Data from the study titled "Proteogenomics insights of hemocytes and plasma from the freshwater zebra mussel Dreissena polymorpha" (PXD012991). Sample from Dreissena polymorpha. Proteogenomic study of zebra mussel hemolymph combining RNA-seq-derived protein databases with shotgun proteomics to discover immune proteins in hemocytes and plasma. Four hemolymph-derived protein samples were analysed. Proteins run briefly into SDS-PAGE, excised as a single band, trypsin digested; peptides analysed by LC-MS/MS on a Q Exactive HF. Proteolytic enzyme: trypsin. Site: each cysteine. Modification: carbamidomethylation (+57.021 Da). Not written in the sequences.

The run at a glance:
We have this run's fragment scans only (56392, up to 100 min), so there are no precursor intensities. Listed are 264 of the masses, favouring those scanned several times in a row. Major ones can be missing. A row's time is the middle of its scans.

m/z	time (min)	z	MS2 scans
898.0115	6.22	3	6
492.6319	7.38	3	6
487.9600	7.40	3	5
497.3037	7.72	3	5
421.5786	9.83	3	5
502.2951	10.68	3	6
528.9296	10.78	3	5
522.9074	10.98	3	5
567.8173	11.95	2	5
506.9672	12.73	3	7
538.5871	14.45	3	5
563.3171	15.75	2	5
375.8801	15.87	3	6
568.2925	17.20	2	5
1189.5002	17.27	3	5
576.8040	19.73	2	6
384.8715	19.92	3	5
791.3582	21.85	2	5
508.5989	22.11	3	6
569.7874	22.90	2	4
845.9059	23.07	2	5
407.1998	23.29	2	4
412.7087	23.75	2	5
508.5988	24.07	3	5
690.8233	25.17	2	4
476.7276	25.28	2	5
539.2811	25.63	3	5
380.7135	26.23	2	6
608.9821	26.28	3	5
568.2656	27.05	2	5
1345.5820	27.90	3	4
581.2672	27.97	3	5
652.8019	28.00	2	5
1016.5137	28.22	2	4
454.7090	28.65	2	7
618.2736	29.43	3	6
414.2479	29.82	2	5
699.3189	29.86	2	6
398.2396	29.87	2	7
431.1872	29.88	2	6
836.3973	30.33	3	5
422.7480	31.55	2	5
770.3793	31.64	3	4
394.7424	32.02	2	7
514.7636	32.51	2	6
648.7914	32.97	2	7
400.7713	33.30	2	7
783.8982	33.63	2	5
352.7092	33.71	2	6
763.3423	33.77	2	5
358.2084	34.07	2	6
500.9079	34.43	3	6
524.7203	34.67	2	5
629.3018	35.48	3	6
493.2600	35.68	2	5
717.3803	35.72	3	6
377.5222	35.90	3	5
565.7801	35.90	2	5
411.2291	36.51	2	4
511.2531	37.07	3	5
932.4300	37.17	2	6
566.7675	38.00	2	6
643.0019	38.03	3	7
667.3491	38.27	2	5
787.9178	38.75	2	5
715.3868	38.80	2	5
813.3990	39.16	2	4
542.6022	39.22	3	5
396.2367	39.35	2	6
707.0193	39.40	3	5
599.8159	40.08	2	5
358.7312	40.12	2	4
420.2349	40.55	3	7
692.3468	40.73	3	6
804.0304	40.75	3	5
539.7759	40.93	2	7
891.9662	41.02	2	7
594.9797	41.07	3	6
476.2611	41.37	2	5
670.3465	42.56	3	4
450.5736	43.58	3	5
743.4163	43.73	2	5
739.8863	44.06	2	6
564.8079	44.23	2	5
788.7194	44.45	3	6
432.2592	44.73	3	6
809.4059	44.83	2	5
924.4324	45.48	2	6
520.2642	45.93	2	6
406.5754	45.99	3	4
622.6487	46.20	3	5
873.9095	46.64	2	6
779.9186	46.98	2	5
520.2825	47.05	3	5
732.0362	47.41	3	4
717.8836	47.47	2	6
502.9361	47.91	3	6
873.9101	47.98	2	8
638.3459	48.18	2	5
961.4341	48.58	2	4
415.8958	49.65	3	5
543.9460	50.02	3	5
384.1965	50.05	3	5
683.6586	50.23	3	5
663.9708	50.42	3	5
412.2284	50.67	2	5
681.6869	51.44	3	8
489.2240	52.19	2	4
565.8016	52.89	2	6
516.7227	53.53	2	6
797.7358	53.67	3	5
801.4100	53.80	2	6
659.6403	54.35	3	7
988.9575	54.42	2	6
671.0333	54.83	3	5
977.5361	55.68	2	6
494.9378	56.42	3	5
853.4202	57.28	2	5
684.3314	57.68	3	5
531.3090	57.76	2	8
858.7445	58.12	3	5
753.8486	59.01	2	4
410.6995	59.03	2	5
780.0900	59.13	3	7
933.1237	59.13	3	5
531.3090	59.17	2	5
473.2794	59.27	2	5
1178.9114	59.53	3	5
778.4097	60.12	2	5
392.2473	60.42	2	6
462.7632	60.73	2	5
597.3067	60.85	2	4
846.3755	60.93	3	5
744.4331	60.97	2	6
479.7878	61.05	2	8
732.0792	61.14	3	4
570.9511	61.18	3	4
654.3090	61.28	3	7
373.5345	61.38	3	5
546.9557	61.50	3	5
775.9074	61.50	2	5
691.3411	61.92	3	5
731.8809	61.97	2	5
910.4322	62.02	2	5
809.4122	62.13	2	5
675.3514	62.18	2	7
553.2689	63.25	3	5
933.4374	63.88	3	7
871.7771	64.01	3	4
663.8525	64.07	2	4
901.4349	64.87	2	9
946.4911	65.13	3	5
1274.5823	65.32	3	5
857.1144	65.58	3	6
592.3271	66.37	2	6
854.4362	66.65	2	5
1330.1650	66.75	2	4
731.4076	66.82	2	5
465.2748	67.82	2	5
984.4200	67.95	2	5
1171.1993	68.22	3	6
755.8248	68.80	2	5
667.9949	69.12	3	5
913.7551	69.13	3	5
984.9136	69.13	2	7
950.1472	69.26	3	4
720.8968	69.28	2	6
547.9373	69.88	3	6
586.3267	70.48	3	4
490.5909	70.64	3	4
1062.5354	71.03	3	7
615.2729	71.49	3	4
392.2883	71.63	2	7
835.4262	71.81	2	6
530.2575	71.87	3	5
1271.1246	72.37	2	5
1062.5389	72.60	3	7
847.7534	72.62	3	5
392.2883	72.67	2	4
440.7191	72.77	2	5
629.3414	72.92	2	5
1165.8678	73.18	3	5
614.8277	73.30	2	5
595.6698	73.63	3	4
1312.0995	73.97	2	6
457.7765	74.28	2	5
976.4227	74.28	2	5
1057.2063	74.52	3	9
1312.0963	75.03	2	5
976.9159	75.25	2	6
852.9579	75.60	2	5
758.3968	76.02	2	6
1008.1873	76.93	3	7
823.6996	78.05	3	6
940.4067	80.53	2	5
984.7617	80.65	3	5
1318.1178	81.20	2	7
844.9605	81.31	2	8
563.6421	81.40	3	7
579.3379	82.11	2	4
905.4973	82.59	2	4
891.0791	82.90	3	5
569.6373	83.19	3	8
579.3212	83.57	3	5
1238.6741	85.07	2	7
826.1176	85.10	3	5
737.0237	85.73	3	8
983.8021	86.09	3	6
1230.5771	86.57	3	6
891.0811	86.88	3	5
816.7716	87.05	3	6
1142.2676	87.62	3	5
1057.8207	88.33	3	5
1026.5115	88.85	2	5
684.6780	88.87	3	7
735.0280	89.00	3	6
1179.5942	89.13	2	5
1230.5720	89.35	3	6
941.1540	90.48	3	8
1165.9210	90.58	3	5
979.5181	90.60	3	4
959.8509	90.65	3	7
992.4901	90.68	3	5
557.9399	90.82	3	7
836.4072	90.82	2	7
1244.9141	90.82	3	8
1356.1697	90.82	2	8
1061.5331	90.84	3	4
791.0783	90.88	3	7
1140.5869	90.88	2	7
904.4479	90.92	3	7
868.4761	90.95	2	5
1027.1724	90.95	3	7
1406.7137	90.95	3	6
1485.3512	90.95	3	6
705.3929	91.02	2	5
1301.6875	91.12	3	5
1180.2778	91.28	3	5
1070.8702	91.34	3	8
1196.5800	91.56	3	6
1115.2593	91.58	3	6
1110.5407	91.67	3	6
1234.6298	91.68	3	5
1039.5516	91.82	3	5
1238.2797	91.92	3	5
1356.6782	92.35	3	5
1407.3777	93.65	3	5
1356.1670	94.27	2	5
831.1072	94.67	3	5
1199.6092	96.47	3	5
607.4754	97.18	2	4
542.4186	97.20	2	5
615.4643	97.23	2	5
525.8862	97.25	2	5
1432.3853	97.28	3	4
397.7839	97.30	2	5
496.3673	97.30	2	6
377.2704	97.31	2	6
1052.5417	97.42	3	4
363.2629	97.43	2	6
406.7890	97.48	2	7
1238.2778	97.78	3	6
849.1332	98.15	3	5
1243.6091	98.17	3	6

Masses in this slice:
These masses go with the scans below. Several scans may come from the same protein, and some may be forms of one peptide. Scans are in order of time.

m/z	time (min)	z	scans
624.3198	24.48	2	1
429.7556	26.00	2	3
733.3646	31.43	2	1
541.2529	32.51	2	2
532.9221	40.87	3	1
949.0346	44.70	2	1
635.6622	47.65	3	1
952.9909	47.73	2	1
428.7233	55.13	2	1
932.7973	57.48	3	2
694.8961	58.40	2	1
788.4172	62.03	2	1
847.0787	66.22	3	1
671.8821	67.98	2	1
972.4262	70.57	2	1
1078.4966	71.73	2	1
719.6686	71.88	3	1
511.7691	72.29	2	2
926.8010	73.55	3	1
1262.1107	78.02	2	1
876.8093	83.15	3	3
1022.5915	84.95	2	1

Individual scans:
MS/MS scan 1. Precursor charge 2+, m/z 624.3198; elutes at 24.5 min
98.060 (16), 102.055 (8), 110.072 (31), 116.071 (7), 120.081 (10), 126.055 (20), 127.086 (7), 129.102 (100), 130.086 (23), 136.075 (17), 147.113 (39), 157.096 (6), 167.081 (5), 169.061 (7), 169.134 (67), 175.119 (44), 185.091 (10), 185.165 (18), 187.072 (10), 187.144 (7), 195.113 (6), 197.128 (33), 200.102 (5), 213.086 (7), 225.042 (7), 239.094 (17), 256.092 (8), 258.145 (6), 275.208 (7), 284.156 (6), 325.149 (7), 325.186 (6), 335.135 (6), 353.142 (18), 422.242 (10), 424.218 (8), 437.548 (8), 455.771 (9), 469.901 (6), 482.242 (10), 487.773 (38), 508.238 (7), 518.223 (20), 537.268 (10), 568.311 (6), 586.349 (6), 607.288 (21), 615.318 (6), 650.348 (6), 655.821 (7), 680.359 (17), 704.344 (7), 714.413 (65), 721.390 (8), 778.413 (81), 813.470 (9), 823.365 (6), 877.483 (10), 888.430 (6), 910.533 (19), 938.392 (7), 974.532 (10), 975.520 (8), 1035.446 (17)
Peptide: EGSPVGAIDM[Oxidation]KK - almost certain
From: Citrate synthase (DPMN_018783, A0A9D4NHY0)
Annotation: 147.113 -> y1 +K, 275.208 -> y2 +K, 422.242 -> y3 +M[Oxidation], 537.268 -> y4 +D, 650.348 -> y5 +I, 721.390 -> y6 +A, 778.413 -> y7 +G, 877.483 -> y8 +V, 974.532 -> y9 +P, 487.773 -> y9 2+, 187.072 -> b2 +EG, 129.102 -> y1-H2O, 130.086 -> y1-NH3, 714.413 -> y7-CH4SO, 910.533 -> y9-CH4SO, 455.771 -> y9-CH4SO 2+, 169.061 -> b2-H2O, 256.092 -> b3-H2O, 353.142 -> b4-H2O, 102.055 -> a1, 615.318 -> precursor-H2O 2+, 325.186 -> int. PVGA

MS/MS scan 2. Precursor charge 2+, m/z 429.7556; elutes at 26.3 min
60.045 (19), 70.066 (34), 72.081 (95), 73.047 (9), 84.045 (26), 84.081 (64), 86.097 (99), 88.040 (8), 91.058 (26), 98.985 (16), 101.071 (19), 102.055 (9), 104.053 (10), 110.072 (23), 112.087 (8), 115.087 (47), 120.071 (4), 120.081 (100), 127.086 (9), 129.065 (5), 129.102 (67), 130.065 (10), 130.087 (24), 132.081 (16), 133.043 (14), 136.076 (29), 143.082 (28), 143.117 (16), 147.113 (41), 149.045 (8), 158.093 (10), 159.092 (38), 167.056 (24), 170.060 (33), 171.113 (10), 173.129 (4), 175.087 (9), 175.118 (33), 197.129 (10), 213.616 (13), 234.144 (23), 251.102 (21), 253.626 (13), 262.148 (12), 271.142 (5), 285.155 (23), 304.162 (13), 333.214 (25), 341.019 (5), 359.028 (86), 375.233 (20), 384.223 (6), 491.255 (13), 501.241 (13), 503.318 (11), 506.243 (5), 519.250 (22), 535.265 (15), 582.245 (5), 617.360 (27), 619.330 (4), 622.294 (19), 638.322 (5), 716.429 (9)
Peptide: AAVNGIVSK - almost certain
From: Phosphofurin acidic cluster sorting protein 2 (DPMN_088448, A0A9D4QWE5)
Annotation: 147.113 -> y1 +K, 234.144 -> y2 +S, 333.214 -> y3 +V, 503.318 -> y5 +GI, 617.360 -> y6 +N, 716.429 -> y7 +V, 143.082 -> b2 +AA, 129.102 -> y1-H2O, 130.087 -> y1-NH3, 115.087 -> a2, 271.142 -> int. VNG, 285.155 -> int. AVN, 384.223 -> int. VNGI, 60.045 -> S immonium, 72.081 -> V immonium, 84.081 -> K-NH3 immonium, 86.097 -> L/I immonium

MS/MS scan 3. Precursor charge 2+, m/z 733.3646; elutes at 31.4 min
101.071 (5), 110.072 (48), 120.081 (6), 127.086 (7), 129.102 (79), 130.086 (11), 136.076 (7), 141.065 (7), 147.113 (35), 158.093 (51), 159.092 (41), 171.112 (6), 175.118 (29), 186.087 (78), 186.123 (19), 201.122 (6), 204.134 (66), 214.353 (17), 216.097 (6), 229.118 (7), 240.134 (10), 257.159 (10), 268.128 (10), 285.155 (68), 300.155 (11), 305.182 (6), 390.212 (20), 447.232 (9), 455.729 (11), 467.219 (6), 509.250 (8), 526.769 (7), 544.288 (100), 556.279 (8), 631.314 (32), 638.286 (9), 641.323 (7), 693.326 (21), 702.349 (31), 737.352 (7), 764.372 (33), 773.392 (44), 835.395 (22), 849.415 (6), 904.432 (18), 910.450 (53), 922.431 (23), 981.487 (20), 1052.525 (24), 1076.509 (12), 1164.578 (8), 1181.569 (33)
Peptide: NAVEAAHAASPGWGK - almost certain
From: Aldehyde dehydrogenase domain-containing protein (DPMN_053372, A0A9D4HNS4)
Annotation: 147.113 -> y1 +K, 204.134 -> y2 +G, 390.212 -> y3 +W, 447.232 -> y4 +G, 544.288 -> y5 +P, 631.314 -> y6 +S, 702.349 -> y7 +A, 773.392 -> y8 +A, 910.450 -> y9 +H, 455.729 -> y9 2+, 981.487 -> y10 +A, 1052.525 -> y11 +A, 526.769 -> y11 2+, 1181.569 -> y12 +E, 186.087 -> b2 +NA, 285.155 -> b3 +V, 556.279 -> b6 +EAA, 693.326 -> b7 +H, 764.372 -> b8 +A, 835.395 -> b9 +A, 922.431 -> b10 +S, 1076.509 -> b12 +PG, 129.102 -> y1-H2O, 130.086 -> y1-NH3, 186.123 -> y2-H2O, 268.128 -> b3-NH3, 467.219 -> b5-H2O, 904.432 -> b10-H2O, 158.093 -> a2, 257.159 -> a3, 171.112 -> int. AV, 201.122 -> int. VE-CO, 229.118 -> int. VE, 300.155 -> int. AVE, 110.072 -> H immonium, 159.092 -> W immonium

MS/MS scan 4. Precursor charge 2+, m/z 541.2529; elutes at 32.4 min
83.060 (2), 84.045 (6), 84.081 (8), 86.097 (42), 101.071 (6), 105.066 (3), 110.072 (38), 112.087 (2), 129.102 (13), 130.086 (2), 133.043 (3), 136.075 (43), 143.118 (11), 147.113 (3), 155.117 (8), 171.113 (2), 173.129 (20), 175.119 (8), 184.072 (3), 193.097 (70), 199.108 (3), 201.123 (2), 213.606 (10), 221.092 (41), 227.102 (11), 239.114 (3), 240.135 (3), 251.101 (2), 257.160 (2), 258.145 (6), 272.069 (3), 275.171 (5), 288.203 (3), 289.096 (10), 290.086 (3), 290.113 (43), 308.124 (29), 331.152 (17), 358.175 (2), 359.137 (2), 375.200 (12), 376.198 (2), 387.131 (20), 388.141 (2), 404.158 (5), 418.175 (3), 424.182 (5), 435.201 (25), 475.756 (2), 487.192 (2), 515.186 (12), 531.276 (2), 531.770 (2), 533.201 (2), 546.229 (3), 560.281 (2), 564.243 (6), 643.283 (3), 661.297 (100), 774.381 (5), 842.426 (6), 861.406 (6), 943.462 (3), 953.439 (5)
Peptide: GYSIPECQK - almost certain
From: Citrate synthase (DPMN_018783, A0A9D4NHY0)
Annotation: 147.113 -> y1 +K, 275.171 -> y2 +Q, 435.201 -> y3 +C, 564.243 -> y4 +E, 661.297 -> y5 +P, 331.152 -> y5 2+, 774.381 -> y6 +I, 861.406 -> y7 +S, 221.092 -> b2 +GY, 308.124 -> b3 +S, 129.102 -> y1-H2O, 130.086 -> y1-NH3, 257.160 -> y2-H2O, 258.145 -> y2-NH3, 418.175 -> y3-NH3, 546.229 -> y4-H2O, 643.283 -> y5-H2O, 290.113 -> b3-H2O, 193.097 -> a2, 173.129 -> int. SI-CO, 199.108 -> int. PE-CO, 201.123 -> int. SI, 227.102 -> int. PE, 251.101 -> int. YS, 289.096 -> int. CQ, 387.131 -> int. PEC, 84.045 -> E-H2O immonium, 84.081 -> K-NH3 immonium, 86.097 -> L/I immonium, 101.071 -> Q immonium, 133.043 -> C(cam) immonium, 136.075 -> Y immonium

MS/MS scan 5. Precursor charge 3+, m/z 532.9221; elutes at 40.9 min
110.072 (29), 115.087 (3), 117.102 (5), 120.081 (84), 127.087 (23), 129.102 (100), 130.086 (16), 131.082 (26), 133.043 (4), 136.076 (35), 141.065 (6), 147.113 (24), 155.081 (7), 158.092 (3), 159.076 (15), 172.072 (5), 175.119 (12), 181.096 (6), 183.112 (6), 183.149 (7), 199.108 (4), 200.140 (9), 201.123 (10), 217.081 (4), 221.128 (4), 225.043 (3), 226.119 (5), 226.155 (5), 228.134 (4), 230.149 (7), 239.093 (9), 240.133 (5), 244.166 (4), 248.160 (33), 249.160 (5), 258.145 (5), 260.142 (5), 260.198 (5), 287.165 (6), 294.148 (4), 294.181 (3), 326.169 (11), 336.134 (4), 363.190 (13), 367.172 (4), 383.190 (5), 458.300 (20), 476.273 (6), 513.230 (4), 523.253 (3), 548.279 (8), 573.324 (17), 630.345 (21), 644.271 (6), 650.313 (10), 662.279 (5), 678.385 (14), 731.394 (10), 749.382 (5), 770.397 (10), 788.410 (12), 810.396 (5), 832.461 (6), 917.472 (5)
Peptide: MKEDGTFGTGPLDTK - almost certain
From: Peptidase C2 calpain domain-containing protein (DPMN_099115, A0A9D4LEA9)
Annotation: 147.113 -> y1 +K, 248.160 -> y2 +T, 363.190 -> y3 +D, 476.273 -> y4 +L, 573.324 -> y5 +P, 287.165 -> y5 2+, 630.345 -> y6 +G, 731.394 -> y7 +T, 788.410 -> y8 +G, 260.142 -> b2 +MK, 662.279 -> b6, 129.102 -> y1-H2O, 130.086 -> y1-NH3, 230.149 -> y2-H2O, 770.397 -> y8-H2O, 917.472 -> y9-H2O, 644.271 -> b6-H2O, 326.169 -> int. PLD, 383.190 -> int. GPLD, 120.081 -> F immonium

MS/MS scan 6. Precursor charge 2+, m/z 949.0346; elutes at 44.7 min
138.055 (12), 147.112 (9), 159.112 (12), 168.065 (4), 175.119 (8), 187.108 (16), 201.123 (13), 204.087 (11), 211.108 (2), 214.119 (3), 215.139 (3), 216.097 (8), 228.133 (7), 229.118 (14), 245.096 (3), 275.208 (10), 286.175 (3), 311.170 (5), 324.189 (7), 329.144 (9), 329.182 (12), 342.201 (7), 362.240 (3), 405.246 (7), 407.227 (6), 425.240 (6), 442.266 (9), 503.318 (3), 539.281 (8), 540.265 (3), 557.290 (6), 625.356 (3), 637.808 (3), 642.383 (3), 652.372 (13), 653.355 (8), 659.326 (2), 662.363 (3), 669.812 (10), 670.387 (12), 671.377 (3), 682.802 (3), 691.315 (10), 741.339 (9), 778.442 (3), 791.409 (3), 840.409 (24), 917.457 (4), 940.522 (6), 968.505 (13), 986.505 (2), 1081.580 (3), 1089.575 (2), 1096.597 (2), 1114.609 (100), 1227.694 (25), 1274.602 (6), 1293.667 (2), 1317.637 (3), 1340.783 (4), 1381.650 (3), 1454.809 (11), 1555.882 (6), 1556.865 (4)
Peptide: EVLTNLIPEKQEEVKK - almost certain
From: Citrate synthase (DPMN_018783, A0A9D4NHY0)
Annotation: 147.112 -> y1 +K, 275.208 -> y2 +K, 503.318 -> y4 +EV, 1114.609 -> y9, 1227.694 -> y10 +I, 1340.783 -> y11 +L, 1454.809 -> y12 +N, 1555.882 -> y13 +T, 778.442 -> y13 2+, 229.118 -> b2 +EV, 342.201 -> b3 +L, 557.290 -> b5 +TN, 1096.597 -> y9-H2O, 211.108 -> b2-H2O, 324.189 -> b3-H2O, 425.240 -> b4-H2O, 539.281 -> b5-H2O, 540.265 -> b5-NH3, 652.372 -> b6-H2O, 653.355 -> b6-NH3, 201.123 -> a2, 940.522 -> precursor-NH3 2+, 215.139 -> int. LT, 216.097 -> int. TN, 228.133 -> int. NL, 311.170 -> int. LTN-H2O, 329.182 -> int. LTN, 442.266 -> int. LTNL, 741.339 -> int. PEKQEE

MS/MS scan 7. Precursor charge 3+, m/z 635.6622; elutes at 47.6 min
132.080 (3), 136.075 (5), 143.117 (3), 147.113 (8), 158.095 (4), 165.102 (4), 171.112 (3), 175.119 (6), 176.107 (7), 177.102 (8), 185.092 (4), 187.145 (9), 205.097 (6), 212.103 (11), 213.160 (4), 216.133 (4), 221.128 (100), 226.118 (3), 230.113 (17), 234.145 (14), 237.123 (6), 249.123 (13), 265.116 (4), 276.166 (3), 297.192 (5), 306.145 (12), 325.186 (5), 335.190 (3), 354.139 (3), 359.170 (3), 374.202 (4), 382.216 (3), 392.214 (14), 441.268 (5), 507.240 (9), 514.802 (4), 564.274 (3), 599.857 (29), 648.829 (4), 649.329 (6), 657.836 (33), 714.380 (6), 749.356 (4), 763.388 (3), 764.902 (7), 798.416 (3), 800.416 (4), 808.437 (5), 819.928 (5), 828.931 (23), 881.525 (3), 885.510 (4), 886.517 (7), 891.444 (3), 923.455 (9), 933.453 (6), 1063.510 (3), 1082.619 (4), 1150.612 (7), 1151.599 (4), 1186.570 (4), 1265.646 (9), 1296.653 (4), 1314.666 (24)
Peptide: TFGATIPQRPTLDDGTSK - almost certain
From: Aldehyde dehydrogenase domain-containing protein (DPMN_053372, A0A9D4HNS4)
Annotation: 147.113 -> y1 +K, 234.145 -> y2 +S, 335.190 -> y3 +T, 392.214 -> y4 +G, 507.240 -> y5 +D, 933.453 -> y9, 1314.666 -> y12 +PQR, 657.836 -> y12 2+, 714.380 -> y13 2+ +I, 764.902 -> y14 2+ +T, 800.416 -> y15 2+ +A, 828.931 -> y16 2+ +G, 249.123 -> b2 +TF, 306.145 -> b3 +G, 216.133 -> y2-H2O, 374.202 -> y4-H2O, 1296.653 -> y12-H2O, 648.829 -> y12-H2O 2+, 649.329 -> y12-NH3 2+, 819.928 -> y16-H2O 2+, 359.170 -> b4-H2O, 798.416 -> b8-H2O, 221.128 -> a2, 177.102 -> int. FG-CO, 205.097 -> int. FG, 212.103 -> int. GAT-H2O, 226.118 -> int. PQ, 230.113 -> int. GAT

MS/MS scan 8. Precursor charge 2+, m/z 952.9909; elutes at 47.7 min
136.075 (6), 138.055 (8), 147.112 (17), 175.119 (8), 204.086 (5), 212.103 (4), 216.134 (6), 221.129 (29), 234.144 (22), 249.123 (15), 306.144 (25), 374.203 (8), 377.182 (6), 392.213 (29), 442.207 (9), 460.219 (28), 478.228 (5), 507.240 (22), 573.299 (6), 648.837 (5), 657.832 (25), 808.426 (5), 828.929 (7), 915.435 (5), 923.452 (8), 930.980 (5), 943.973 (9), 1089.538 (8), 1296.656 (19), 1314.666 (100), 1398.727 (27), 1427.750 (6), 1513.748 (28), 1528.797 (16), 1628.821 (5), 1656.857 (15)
The same neutral mass as scan 7, at another charge and at about the same time. Recurring here: scan 7's b3, y1, y2, y4, y5, y12, y12 2+ and y16 2+.
Peptide: TFGATIPQRPTLDDGTSK - almost certain
From: Aldehyde dehydrogenase domain-containing protein (DPMN_053372, A0A9D4HNS4)
Annotation: 147.112 -> y1 +K, 234.144 -> y2 +S, 392.213 -> y4 +GT, 507.240 -> y5 +D, 1089.538 -> y10, 1314.666 -> y12 +PQ, 657.832 -> y12 2+, 1427.750 -> y13 +I, 1528.797 -> y14 +T, 1656.857 -> y16 +GA, 828.929 -> y16 2+, 249.123 -> b2 +TF, 306.144 -> b3 +G, 377.182 -> b4 +A, 478.228 -> b5 +T, 1398.727 -> b13, 1513.748 -> b14 +D, 216.134 -> y2-H2O, 374.203 -> y4-H2O, 915.435 -> y9-H2O, 1296.656 -> y12-H2O, 648.837 -> y12-H2O 2+, 460.219 -> b5-H2O, 573.299 -> b6-H2O, 221.129 -> a2, 943.973 -> precursor-H2O 2+

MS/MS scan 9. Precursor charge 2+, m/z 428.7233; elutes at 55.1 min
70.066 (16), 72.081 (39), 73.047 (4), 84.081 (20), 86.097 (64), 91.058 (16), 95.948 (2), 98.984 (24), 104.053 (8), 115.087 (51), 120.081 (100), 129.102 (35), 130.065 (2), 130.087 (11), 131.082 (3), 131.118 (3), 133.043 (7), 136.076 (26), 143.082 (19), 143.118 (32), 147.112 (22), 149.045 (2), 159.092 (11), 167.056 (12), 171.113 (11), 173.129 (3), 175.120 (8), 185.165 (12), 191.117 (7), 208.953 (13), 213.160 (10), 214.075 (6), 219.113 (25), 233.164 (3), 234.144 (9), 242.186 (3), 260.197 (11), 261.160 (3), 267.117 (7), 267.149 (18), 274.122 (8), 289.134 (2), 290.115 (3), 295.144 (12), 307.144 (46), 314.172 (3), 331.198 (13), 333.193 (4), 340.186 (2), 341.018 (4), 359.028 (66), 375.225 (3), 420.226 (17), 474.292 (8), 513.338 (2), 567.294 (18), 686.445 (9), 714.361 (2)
Peptide: AAFFLCK - almost certain
From: Dehydrogenase/reductase SDR family member 4 (DPMN_171390, A0A9D4E0C3)
Annotation: 147.112 -> y1 +K, 307.144 -> y2 +C, 420.226 -> y3 +L, 567.294 -> y4 +F, 714.361 -> y5 +F, 143.082 -> b2 +AA, 129.102 -> y1-H2O, 130.087 -> y1-NH3, 289.134 -> y2-H2O, 290.115 -> y2-NH3, 115.087 -> a2, 84.081 -> K-NH3 immonium, 86.097 -> L/I immonium, 120.081 -> F immonium, 133.043 -> C(cam) immonium

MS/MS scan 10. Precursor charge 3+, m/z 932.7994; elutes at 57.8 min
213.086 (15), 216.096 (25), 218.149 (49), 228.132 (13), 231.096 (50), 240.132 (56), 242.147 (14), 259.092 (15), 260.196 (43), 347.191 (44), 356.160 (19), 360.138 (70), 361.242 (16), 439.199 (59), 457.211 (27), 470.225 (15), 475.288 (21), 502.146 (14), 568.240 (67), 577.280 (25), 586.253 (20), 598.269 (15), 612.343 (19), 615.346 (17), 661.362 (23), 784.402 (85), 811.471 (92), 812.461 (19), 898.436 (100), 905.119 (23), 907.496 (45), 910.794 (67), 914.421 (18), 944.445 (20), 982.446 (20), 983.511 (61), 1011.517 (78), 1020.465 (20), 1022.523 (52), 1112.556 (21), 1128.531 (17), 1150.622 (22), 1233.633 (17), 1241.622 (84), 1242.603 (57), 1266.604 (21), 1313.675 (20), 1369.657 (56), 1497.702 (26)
Peptide: VREQVGDNITEQQM[Oxidation]KDFVWNTLK isolated at M+2 - almost certain
From: Citrate synthase (DPMN_018783, A0A9D4NHY0)
Annotation: 260.196 -> y2 +LK, 361.242 -> y3 +T, 475.288 -> y4 +N, 661.362 -> y5 +W, 907.496 -> y7 +FV, 1022.523 -> y8 +D, 1150.622 -> y9 +K, 612.343 -> b5, 784.402 -> b7 +GD, 898.436 -> b8 +N, 1011.517 -> b9 +I, 1112.556 -> b10 +T, 1241.622 -> b11 +E, 1369.657 -> b12 +Q, 1497.702 -> b13 +Q, 944.445 -> b16 2+ +M[Oxidation]KD, 910.794 -> precursor-CH4SO 3+

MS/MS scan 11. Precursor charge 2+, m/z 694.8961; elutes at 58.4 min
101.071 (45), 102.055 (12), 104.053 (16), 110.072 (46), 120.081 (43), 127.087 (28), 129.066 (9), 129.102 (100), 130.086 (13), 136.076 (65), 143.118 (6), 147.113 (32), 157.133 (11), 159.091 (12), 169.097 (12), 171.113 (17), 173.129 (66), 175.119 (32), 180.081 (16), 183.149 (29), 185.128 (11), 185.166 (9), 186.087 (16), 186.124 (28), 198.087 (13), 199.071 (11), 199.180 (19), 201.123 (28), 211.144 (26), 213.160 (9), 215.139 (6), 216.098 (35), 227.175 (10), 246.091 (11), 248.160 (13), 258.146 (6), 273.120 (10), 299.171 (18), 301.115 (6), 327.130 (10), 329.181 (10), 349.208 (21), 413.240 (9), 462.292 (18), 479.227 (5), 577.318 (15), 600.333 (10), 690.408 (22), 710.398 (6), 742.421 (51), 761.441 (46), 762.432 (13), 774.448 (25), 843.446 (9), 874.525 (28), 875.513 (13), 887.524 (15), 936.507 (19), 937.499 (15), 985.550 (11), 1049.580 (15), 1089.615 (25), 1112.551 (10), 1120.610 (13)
Peptide: none found

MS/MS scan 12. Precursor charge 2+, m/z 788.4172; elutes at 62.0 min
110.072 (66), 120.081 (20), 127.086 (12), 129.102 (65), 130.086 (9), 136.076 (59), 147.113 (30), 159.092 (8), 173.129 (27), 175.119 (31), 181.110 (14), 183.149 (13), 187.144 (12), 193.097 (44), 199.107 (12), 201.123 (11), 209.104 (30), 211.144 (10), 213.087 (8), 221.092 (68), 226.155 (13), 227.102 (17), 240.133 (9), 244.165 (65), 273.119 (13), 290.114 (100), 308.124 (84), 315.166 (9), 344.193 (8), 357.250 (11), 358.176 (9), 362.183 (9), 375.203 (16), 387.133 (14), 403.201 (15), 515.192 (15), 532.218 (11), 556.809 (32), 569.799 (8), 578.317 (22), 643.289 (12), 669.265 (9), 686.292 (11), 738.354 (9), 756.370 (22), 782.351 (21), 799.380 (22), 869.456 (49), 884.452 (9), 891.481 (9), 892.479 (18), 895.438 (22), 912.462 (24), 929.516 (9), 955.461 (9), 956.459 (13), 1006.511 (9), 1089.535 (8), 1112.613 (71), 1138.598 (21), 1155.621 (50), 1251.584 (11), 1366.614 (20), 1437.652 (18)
Against scan 4, the neutral mass is about 494.33 Da heavier. The peaks in common include that scan's b2, b3 and y1. Moved by the same mass, divided by the ion's charge: scan 4's y3 to 929.516 (y7 here), y5 to 1155.621 (y9 here), y5 2+ to 578.317 (y9 2+ here).
Peptide: GYSIPECQK[Carbamyl]LLPK - highly likely
From: Citrate synthase (DPMN_018783, A0A9D4NHY0)
Annotation: 147.113 -> y1 +K, 244.165 -> y2 +P, 357.250 -> y3 +L, 929.516 -> y7, 1155.621 -> y9 +PE, 578.317 -> y9 2+, 221.092 -> b2 +GY, 308.124 -> b3 +S, 129.102 -> y1-H2O, 130.086 -> y1-NH3, 226.155 -> y2-H2O, 1138.598 -> y9-NH3, 569.799 -> y9-NH3 2+, 290.114 -> b3-H2O, 403.201 -> b4-H2O, 193.097 -> a2, 387.133 -> int. PEC, 515.192 -> int. PECQ, 686.292 -> int. PECQK[Carbamyl], 799.380 -> int. PECQK[Carbamyl]L, 136.076 -> Y immonium

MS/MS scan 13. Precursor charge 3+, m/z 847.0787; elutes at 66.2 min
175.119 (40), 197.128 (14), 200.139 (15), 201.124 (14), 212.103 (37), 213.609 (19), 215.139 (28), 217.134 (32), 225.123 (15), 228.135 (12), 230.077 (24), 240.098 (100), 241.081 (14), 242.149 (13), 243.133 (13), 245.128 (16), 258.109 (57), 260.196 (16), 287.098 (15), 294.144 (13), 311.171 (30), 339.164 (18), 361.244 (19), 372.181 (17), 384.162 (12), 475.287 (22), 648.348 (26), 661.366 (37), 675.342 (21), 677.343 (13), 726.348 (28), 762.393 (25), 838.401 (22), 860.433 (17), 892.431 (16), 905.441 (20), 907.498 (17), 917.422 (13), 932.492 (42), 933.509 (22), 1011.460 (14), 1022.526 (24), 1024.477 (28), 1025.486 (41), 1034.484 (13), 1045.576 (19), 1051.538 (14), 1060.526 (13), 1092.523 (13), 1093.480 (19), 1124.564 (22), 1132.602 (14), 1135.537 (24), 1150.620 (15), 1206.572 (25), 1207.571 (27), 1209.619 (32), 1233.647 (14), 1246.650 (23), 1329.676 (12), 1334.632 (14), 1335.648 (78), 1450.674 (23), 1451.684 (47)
Peptide: EQVGDNITEQQM[Oxidation]KDFVWNTLK - highly likely
From: Citrate synthase (DPMN_018783, A0A9D4NHY0)
Annotation: 260.196 -> y2 +LK, 361.244 -> y3 +T, 475.287 -> y4 +N, 661.366 -> y5 +W, 907.498 -> y7 +FV, 1022.526 -> y8 +D, 1150.620 -> y9 +K, 892.431 -> y14 2+, 258.109 -> b2 +EQ, 1132.602 -> y9-H2O, 860.433 -> y14-CH4SO 2+, 240.098 -> b2-H2O, 241.081 -> b2-NH3, 339.164 -> b3-H2O, 287.098 -> int. GDN

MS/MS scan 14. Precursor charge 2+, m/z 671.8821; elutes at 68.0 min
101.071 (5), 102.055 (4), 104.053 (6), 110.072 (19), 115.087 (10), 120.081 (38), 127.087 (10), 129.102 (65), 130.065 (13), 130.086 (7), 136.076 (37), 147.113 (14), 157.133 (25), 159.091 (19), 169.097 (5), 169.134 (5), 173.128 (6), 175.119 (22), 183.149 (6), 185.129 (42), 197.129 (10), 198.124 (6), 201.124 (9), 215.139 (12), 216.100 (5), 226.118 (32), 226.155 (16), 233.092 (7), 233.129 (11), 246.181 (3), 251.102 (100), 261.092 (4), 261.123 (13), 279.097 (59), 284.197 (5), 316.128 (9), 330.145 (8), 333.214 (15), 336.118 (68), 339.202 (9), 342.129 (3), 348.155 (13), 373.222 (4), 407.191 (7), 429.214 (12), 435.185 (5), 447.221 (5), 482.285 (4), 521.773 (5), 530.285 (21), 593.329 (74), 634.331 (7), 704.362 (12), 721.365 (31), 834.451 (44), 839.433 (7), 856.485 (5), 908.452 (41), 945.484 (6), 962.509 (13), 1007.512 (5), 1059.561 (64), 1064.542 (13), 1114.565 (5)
Peptide: ALVPQLSTMNIR - almost certain
From: Dehydrogenase/reductase SDR family member 4 (DPMN_171390, A0A9D4E0C3)
Annotation: 175.119 -> y1 +R, 634.331 -> y5, 721.365 -> y6 +S, 834.451 -> y7 +L, 962.509 -> y8 +Q, 1059.561 -> y9 +P, 530.285 -> y9 2+, 185.129 -> b2 +AL, 284.197 -> b3 +V, 945.484 -> y8-NH3, 521.773 -> y9-NH3 2+, 157.133 -> a2, 339.202 -> int. PQL, 101.071 -> Q immonium, 104.053 -> M immonium
Further peaks fit a co-eluting peptide: DYGVWEPYSVK, 2+, precursor 671.82. Ions: 147.113 -> y1, 246.181 -> y2, 279.097 -> b2, 333.214 -> y3, 336.118 -> b3, 435.185 -> b4, 593.329 -> y5, 908.452 -> y7, 1064.542 -> y9

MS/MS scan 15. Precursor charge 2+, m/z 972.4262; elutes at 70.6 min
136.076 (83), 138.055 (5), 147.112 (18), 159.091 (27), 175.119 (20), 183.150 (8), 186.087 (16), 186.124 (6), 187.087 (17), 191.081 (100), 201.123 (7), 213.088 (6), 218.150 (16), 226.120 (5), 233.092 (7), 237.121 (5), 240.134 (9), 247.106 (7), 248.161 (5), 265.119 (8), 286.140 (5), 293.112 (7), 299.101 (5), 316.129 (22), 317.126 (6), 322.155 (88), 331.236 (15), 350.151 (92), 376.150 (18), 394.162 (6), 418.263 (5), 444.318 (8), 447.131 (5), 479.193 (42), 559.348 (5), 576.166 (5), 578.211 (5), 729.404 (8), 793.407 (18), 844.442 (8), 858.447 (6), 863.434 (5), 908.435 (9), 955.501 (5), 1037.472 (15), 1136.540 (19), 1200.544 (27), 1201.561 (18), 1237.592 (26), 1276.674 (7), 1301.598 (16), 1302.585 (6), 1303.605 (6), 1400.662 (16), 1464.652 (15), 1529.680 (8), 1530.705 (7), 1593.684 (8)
Peptide: YWEYTYEDSM[Oxidation]DLIAK isolated at M+1 - almost certain
From: Citrate synthase (DPMN_018783, A0A9D4NHY0)
Annotation: 147.112 -> y1 +K, 218.150 -> y2 +A, 331.236 -> y3 +I, 444.318 -> y4 +L, 559.348 -> y5 +D, 793.407 -> y7 +SM[Oxidation], 908.435 -> y8 +D, 1037.472 -> y9 +E, 1200.544 -> y10 +Y, 1301.598 -> y11 +T, 1464.652 -> y12 +Y, 1593.684 -> y13 +E, 350.151 -> b2 +YW, 479.193 -> b3 +E, 201.123 -> y2-NH3, 844.442 -> y8-CH4SO, 1136.540 -> y10-CH4SO, 1237.592 -> y11-CH4SO, 1400.662 -> y12-CH4SO, 322.155 -> a2, 237.121 -> int. YT-CO, 247.106 -> int. YT-H2O, 265.119 -> int. YT, 293.112 -> int. EY, 316.129 -> int. WE, 376.150 -> int. EYT-H2O, 394.162 -> int. EYT, 136.076 -> Y immonium, 159.091 -> W immonium

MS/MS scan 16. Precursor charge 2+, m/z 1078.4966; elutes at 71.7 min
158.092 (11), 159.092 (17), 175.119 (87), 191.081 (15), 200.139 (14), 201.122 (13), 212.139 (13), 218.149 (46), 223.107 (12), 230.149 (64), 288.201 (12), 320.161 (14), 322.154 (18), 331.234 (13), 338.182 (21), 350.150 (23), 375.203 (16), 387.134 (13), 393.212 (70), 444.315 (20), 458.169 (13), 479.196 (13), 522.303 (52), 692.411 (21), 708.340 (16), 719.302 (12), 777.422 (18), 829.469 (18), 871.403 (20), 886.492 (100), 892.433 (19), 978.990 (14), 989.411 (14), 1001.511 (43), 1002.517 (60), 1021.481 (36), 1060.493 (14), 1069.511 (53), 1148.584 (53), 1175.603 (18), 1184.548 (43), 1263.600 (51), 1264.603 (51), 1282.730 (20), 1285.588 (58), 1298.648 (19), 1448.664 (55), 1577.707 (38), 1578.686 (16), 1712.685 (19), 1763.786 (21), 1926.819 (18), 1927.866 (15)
Peptide: TKYWEYTYEDSMDLIAK - almost certain
From: Citrate synthase (DPMN_018783, A0A9D4NHY0)
Annotation: 218.149 -> y2 +AK, 331.234 -> y3 +I, 444.315 -> y4 +L, 777.422 -> y7 +SMD, 892.433 -> y8 +D, 1021.481 -> y9 +E, 1184.548 -> y10 +Y, 1285.588 -> y11 +T, 1448.664 -> y12 +Y, 1577.707 -> y13 +E, 1763.786 -> y14 +W, 1926.819 -> y15 +Y, 230.149 -> b2 +TK, 393.212 -> b3 +Y, 708.340 -> b5 +WE, 871.403 -> b6 +Y, 1712.685 -> b13, 200.139 -> y2-H2O, 201.122 -> y2-NH3, 212.139 -> b2-H2O, 375.203 -> b3-H2O, 1069.511 -> precursor-H2O 2+, 322.154 -> int. YW-CO, 350.150 -> int. YW, 159.092 -> W immonium

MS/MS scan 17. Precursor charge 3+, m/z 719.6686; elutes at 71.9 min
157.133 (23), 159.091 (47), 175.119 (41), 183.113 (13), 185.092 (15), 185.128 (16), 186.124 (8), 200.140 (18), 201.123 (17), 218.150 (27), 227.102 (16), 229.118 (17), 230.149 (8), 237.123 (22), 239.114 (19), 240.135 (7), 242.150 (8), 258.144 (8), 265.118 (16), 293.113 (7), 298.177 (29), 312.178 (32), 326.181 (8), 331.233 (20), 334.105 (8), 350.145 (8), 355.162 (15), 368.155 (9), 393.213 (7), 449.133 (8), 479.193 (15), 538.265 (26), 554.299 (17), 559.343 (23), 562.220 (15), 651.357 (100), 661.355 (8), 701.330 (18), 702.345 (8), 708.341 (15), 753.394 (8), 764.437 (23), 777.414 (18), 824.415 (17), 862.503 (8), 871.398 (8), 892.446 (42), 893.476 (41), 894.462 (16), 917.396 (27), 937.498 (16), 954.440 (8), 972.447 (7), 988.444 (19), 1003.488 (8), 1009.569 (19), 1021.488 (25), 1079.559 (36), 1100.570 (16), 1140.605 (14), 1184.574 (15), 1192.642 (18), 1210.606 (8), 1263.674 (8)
Peptide: TKYWEYTYEDSMDLIAK isolated at M+1 - almost certain
From: Citrate synthase (DPMN_018783, A0A9D4NHY0)
Annotation: 218.150 -> y2 +AK, 331.233 -> y3 +I, 559.343 -> y5 +DL, 777.414 -> y7 +SM, 892.446 -> y8 +D, 1021.488 -> y9 +E, 230.149 -> b2 +TK, 393.213 -> b3 +Y, 708.341 -> b5 +WE, 871.398 -> b6 +Y, 972.447 -> b7 +T, 200.140 -> y2-H2O, 201.123 -> y2-NH3, 1003.488 -> y9-H2O, 954.440 -> b7-H2O, 334.105 -> int. DSM, 449.133 -> int. DSMD, 479.193 -> int. YWE, 159.091 -> W immonium

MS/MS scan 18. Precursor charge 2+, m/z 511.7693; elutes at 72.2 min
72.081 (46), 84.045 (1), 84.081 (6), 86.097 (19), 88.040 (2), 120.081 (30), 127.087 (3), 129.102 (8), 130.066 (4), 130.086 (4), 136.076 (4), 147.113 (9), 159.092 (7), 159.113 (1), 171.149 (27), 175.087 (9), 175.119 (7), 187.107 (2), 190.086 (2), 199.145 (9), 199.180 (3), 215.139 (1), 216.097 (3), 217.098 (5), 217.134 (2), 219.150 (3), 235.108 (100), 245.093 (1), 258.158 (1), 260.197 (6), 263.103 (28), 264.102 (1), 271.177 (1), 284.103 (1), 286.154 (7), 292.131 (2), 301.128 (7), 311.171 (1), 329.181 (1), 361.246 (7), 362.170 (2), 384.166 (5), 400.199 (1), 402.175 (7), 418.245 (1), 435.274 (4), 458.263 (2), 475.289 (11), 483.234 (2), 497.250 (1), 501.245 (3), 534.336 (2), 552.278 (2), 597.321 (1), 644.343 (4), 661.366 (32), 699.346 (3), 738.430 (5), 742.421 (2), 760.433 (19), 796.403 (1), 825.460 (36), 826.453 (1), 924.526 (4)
Compared with scan 13, the neutral mass is about 1516.69 Da lighter. The peaks in common include that scan's y2, y3, y4 and y5.
Peptide: DFVWNTLK - almost certain
From: Citrate synthase (DPMN_018783, A0A9D4NHY0)
Annotation: 147.113 -> y1 +K, 260.197 -> y2 +L, 361.246 -> y3 +T, 475.289 -> y4 +N, 661.366 -> y5 +W, 760.433 -> y6 +V, 263.103 -> b2 +DF, 362.170 -> b3 +V, 129.102 -> y1-H2O, 130.086 -> y1-NH3, 458.263 -> y4-NH3, 644.343 -> y5-NH3, 742.421 -> y6-H2O, 245.093 -> b2-H2O, 88.040 -> a1, 235.108 -> a2, 215.139 -> int. TL, 216.097 -> int. NT, 258.158 -> int. VW-CO, 286.154 -> int. VW, 301.128 -> int. WN, 311.171 -> int. NTL-H2O, 329.181 -> int. NTL, 384.166 -> int. WNT-H2O, 400.199 -> int. VWN, 402.175 -> int. WNT, 501.245 -> int. VWNT, 72.081 -> V immonium, 84.081 -> K-NH3 immonium, 86.097 -> L/I immonium, 120.081 -> F immonium, 159.092 -> W immonium
Further peaks fit a co-eluting peptide: VVSGFVFLR, 2+, precursor 512.30. Ions: 175.119 -> y1, 199.145 -> b2, 435.274 -> y3, 534.336 -> y4, 738.430 -> y6, 825.460 -> y7, 924.526 -> y8

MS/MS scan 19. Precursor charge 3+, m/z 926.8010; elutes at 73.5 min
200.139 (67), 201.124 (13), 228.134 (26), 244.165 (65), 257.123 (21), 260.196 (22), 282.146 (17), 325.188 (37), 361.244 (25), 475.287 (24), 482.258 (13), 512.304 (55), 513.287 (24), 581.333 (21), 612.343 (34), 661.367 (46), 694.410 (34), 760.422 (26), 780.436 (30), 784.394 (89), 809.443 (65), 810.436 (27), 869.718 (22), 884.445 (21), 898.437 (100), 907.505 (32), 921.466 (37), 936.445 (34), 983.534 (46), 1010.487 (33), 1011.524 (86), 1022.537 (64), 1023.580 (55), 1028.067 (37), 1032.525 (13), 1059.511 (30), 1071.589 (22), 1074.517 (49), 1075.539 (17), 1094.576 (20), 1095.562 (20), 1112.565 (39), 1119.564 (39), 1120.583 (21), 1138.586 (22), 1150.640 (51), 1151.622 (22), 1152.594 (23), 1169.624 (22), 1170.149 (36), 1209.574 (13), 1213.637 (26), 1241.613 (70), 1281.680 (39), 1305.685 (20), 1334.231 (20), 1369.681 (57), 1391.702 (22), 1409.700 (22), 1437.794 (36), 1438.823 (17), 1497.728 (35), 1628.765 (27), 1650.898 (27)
Compared with scan 18, this peptide measures about 1755.86 Da heavier. Recurring here: that scan's y2, y3, y4, y5 and y6.
Peptide: VREQVGDNITEQQMKDFVWNTLK - almost certain
From: Citrate synthase (DPMN_018783, A0A9D4NHY0)
Annotation: 260.196 -> y2 +LK, 361.244 -> y3 +T, 475.287 -> y4 +N, 661.367 -> y5 +W, 760.422 -> y6 +V, 907.505 -> y7 +F, 1022.537 -> y8 +D, 1150.640 -> y9 +K, 1281.680 -> y10 +M, 1409.700 -> y11 +Q, 884.445 -> y14 2+ +TEQ, 513.287 -> b4, 612.343 -> b5 +V, 784.394 -> b7 +GD, 898.437 -> b8 +N, 1011.524 -> b9 +I, 1112.565 -> b10 +T, 1241.613 -> b11 +E, 1369.681 -> b12 +Q, 1497.728 -> b13 +Q, 1628.765 -> b14 +M, 936.445 -> b16 2+ +KD, 1059.511 -> b18 2+ +FV, 1209.574 -> b20 2+ +WN, 1391.702 -> y11-H2O, 1094.576 -> b10-H2O, 1095.562 -> b10-NH3, 200.139 -> int. QV-CO, 228.134 -> int. QV, 257.123 -> int. QQ

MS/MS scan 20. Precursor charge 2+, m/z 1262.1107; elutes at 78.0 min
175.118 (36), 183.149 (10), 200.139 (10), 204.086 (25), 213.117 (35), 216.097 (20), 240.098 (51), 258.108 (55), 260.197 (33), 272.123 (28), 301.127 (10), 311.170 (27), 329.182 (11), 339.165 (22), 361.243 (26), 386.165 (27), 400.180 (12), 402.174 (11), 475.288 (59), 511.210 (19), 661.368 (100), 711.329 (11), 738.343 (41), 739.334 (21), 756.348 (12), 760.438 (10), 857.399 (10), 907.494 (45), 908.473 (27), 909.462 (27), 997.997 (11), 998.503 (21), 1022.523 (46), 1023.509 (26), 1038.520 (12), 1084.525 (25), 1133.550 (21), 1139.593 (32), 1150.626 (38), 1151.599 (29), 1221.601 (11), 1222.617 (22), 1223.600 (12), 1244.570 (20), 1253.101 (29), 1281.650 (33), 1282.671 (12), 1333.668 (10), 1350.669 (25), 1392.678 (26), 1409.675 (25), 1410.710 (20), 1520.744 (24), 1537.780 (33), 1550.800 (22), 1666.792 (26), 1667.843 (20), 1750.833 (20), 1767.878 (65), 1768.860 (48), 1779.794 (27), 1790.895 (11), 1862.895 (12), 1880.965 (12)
Against scan 13, the neutral mass is about 16.01 Da lighter. Shared peaks include that scan's b2, y2, y3, y4, y5, y7, y8 and y9.
Peptide: EQVGDNITEQQMKDFVWNTLK - almost certain
From: Citrate synthase (DPMN_018783, A0A9D4NHY0)
Annotation: 260.197 -> y2 +LK, 361.243 -> y3 +T, 475.288 -> y4 +N, 661.368 -> y5 +W, 760.438 -> y6 +V, 907.494 -> y7 +F, 1022.523 -> y8 +D, 1150.626 -> y9 +K, 1281.650 -> y10 +M, 1537.780 -> y12 +QQ, 1767.878 -> y14 +TE, 1880.965 -> y15 +I, 997.997 -> y16 2+ +N, 1133.550 -> y19 2+ +VGD, 258.108 -> b2 +EQ, 756.348 -> b7, 857.399 -> b8 +T, 1862.895 -> b16, 1392.678 -> y11-NH3, 1520.744 -> y12-NH3, 1750.833 -> y14-NH3, 240.098 -> b2-H2O, 339.165 -> b3-H2O, 511.210 -> b5-H2O, 738.343 -> b7-H2O, 739.334 -> b7-NH3, 329.182 -> a3, 1253.101 -> precursor-H2O 2+, 216.097 -> int. NT, 272.123 -> int. VGD, 301.127 -> int. WN, 386.165 -> int. EQQ, 400.180 -> int. QVGD, 402.174 -> int. WNT, 998.503 -> y16 2+ isotope

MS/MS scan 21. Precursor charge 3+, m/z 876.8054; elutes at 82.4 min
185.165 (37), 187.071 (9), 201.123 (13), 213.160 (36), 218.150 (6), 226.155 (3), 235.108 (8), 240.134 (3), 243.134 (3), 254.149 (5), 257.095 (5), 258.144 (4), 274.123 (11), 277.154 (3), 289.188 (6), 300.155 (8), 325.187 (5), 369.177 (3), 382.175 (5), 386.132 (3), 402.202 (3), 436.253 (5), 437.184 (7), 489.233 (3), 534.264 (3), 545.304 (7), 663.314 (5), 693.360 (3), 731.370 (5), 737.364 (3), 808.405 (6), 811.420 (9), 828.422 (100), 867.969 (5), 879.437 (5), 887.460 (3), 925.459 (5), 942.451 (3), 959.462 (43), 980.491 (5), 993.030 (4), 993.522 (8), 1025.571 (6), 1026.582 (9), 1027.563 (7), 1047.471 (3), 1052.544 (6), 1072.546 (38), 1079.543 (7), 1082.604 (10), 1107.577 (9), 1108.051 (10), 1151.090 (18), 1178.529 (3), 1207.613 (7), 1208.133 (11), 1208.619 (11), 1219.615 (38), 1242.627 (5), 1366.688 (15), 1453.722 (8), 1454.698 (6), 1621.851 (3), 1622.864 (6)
Peptide: LVISGGDSYINSVLRPYVEQFAAK isolated at M+2 - almost certain
From: Phosphofurin acidic cluster sorting protein 2 (DPMN_088448, A0A9D4QWE5)
Annotation: 218.150 -> y2 +AK, 289.188 -> y3 +A, 436.253 -> y4 +F, 693.360 -> y6 +EQ, 1052.544 -> y9 +PYV, 1208.619 -> y10 +R, 1621.851 -> y14, 867.969 -> y15 2+ +I, 993.030 -> y17 2+ +SY, 1107.577 -> y20 2+ +GGD, 1151.090 -> y21 2+ +S, 1207.613 -> y22 2+ +I, 213.160 -> b2 +LV, 201.123 -> y2-NH3, 185.165 -> a2, 240.134 -> int. ISG-H2O, 258.144 -> int. ISG, 489.233 -> int. PYVE, 1622.864 -> y14 isotope

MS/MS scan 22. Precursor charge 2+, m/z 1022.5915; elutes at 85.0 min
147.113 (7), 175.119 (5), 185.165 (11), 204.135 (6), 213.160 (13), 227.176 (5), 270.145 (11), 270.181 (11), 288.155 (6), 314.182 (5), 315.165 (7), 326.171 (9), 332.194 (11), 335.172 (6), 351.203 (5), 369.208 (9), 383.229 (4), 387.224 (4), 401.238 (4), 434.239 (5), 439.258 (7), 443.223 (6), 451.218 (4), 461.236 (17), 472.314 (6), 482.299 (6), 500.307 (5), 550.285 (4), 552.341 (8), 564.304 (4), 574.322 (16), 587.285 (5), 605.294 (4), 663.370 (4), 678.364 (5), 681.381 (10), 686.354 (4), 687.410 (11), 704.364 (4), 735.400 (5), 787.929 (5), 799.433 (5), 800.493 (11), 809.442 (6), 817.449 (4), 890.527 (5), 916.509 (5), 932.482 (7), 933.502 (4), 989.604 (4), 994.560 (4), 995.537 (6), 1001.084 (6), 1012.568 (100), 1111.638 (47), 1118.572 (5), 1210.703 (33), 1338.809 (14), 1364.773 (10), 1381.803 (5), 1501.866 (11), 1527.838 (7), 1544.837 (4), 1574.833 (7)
Peptide: LVSSLYK[Carbamyl]VVPDILLEQGK - highly likely
From: Citrate synthase (DPMN_018783, A0A9D4NHY0)
Annotation: 147.113 -> y1 +K, 204.135 -> y2 +G, 332.194 -> y3 +Q, 461.236 -> y4 +E, 574.322 -> y5 +L, 687.410 -> y6 +L, 800.493 -> y7 +I, 1012.568 -> y9 +PD, 1111.638 -> y10 +V, 1210.703 -> y11 +V, 1381.803 -> y12 +K[Carbamyl], 916.509 -> y16 2+, 213.160 -> b2 +LV, 387.224 -> b4 +SS, 500.307 -> b5 +L, 663.370 -> b6 +Y, 314.182 -> y3-H2O, 315.165 -> y3-NH3, 443.223 -> y4-H2O, 994.560 -> y9-H2O, 995.537 -> y9-NH3, 1364.773 -> y12-NH3, 1527.838 -> y13-NH3, 369.208 -> b4-H2O, 482.299 -> b5-H2O, 817.449 -> b7-NH3, 185.165 -> a2, 472.314 -> a5, 227.176 -> int. IL, 270.145 -> int. SSL-H2O, 288.155 -> int. SSL, 326.171 -> int. PDI, 335.172 -> int. YK[Carbamyl], 434.239 -> int. YK[Carbamyl]V, 439.258 -> int. PDIL, 451.218 -> int. SSLY, 552.341 -> int. PDILL, 681.381 -> int. PDILLE

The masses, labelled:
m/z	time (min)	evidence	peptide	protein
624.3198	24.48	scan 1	EGSPVGAIDM[Oxidation]KK	Citrate synthase (A0A9D4NHY0)
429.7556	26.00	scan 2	AAVNGIVSK	Phosphofurin acidic cluster sorting protein 2 (A0A9D4QWE5)
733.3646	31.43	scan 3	NAVEAAHAASPGWGK	Aldehyde dehydrogenase domain-containing protein (A0A9D4HNS4)
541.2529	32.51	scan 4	GYSIPECQK	Citrate synthase (A0A9D4NHY0)
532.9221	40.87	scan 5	MKEDGTFGTGPLDTK	Peptidase C2 calpain domain-containing protein (A0A9D4LEA9)
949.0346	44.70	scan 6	EVLTNLIPEKQEEVKK	Citrate synthase (A0A9D4NHY0)
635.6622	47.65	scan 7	TFGATIPQRPTLDDGTSK	Aldehyde dehydrogenase domain-containing protein (A0A9D4HNS4)
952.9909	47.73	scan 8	TFGATIPQRPTLDDGTSK	Aldehyde dehydrogenase domain-containing protein (A0A9D4HNS4)
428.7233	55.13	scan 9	AAFFLCK	Dehydrogenase/reductase SDR family member 4 (A0A9D4E0C3)
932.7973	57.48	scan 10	VREQVGDNITEQQM[Oxidation]KDFVWNTLK isolated at M+2	Citrate synthase (A0A9D4NHY0)
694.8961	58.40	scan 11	unknown	-
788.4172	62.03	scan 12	GYSIPECQK[Carbamyl]LLPK	Citrate synthase (A0A9D4NHY0)
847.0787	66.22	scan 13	EQVGDNITEQQM[Oxidation]KDFVWNTLK	Citrate synthase (A0A9D4NHY0)
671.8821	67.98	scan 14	ALVPQLSTMNIR	Dehydrogenase/reductase SDR family member 4 (A0A9D4E0C3)
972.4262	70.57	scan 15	YWEYTYEDSM[Oxidation]DLIAK isolated at M+1	Citrate synthase (A0A9D4NHY0)
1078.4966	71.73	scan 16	TKYWEYTYEDSMDLIAK	Citrate synthase (A0A9D4NHY0)
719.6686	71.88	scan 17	TKYWEYTYEDSMDLIAK isolated at M+1	Citrate synthase (A0A9D4NHY0)
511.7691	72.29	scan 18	DFVWNTLK	Citrate synthase (A0A9D4NHY0)
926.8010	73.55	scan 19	VREQVGDNITEQQMKDFVWNTLK	Citrate synthase (A0A9D4NHY0)
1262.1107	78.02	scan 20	EQVGDNITEQQMKDFVWNTLK	Citrate synthase (A0A9D4NHY0)
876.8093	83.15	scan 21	LVISGGDSYINSVLRPYVEQFAAK isolated at M+2	Phosphofurin acidic cluster sorting protein 2 (A0A9D4QWE5)
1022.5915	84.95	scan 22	LVSSLYK[Carbamyl]VVPDILLEQGK	Citrate synthase (A0A9D4NHY0)

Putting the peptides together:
- Scans 1, 4, 6, 10, 12, 13, 15, 16, 17, 18, 19, 20 and 22: 10 peptides of Citrate synthase (DPMN_018783, A0A9D4NHY0). These scans cover residues 34-49, 94-106, 193-209, 224-235, 316-338 and 377-394 of its 467 residues.
- Scans 2 and 21: 2 peptides of Phosphofurin acidic cluster sorting protein 2 (DPMN_088448, A0A9D4QWE5). These scans cover residues 505-513 and 530-553 of its 879 residues.
- Scans 3, 7 and 8: 2 peptides of Aldehyde dehydrogenase domain-containing protein (DPMN_053372, A0A9D4HNS4). These scans cover residues 515-532 and 582-596 of its 822 residues.
- Scans 9 and 14: 2 peptides of Dehydrogenase/reductase SDR family member 4 (DPMN_171390, A0A9D4E0C3). These scans cover residues 145-151 and 196-207 of its 279 residues.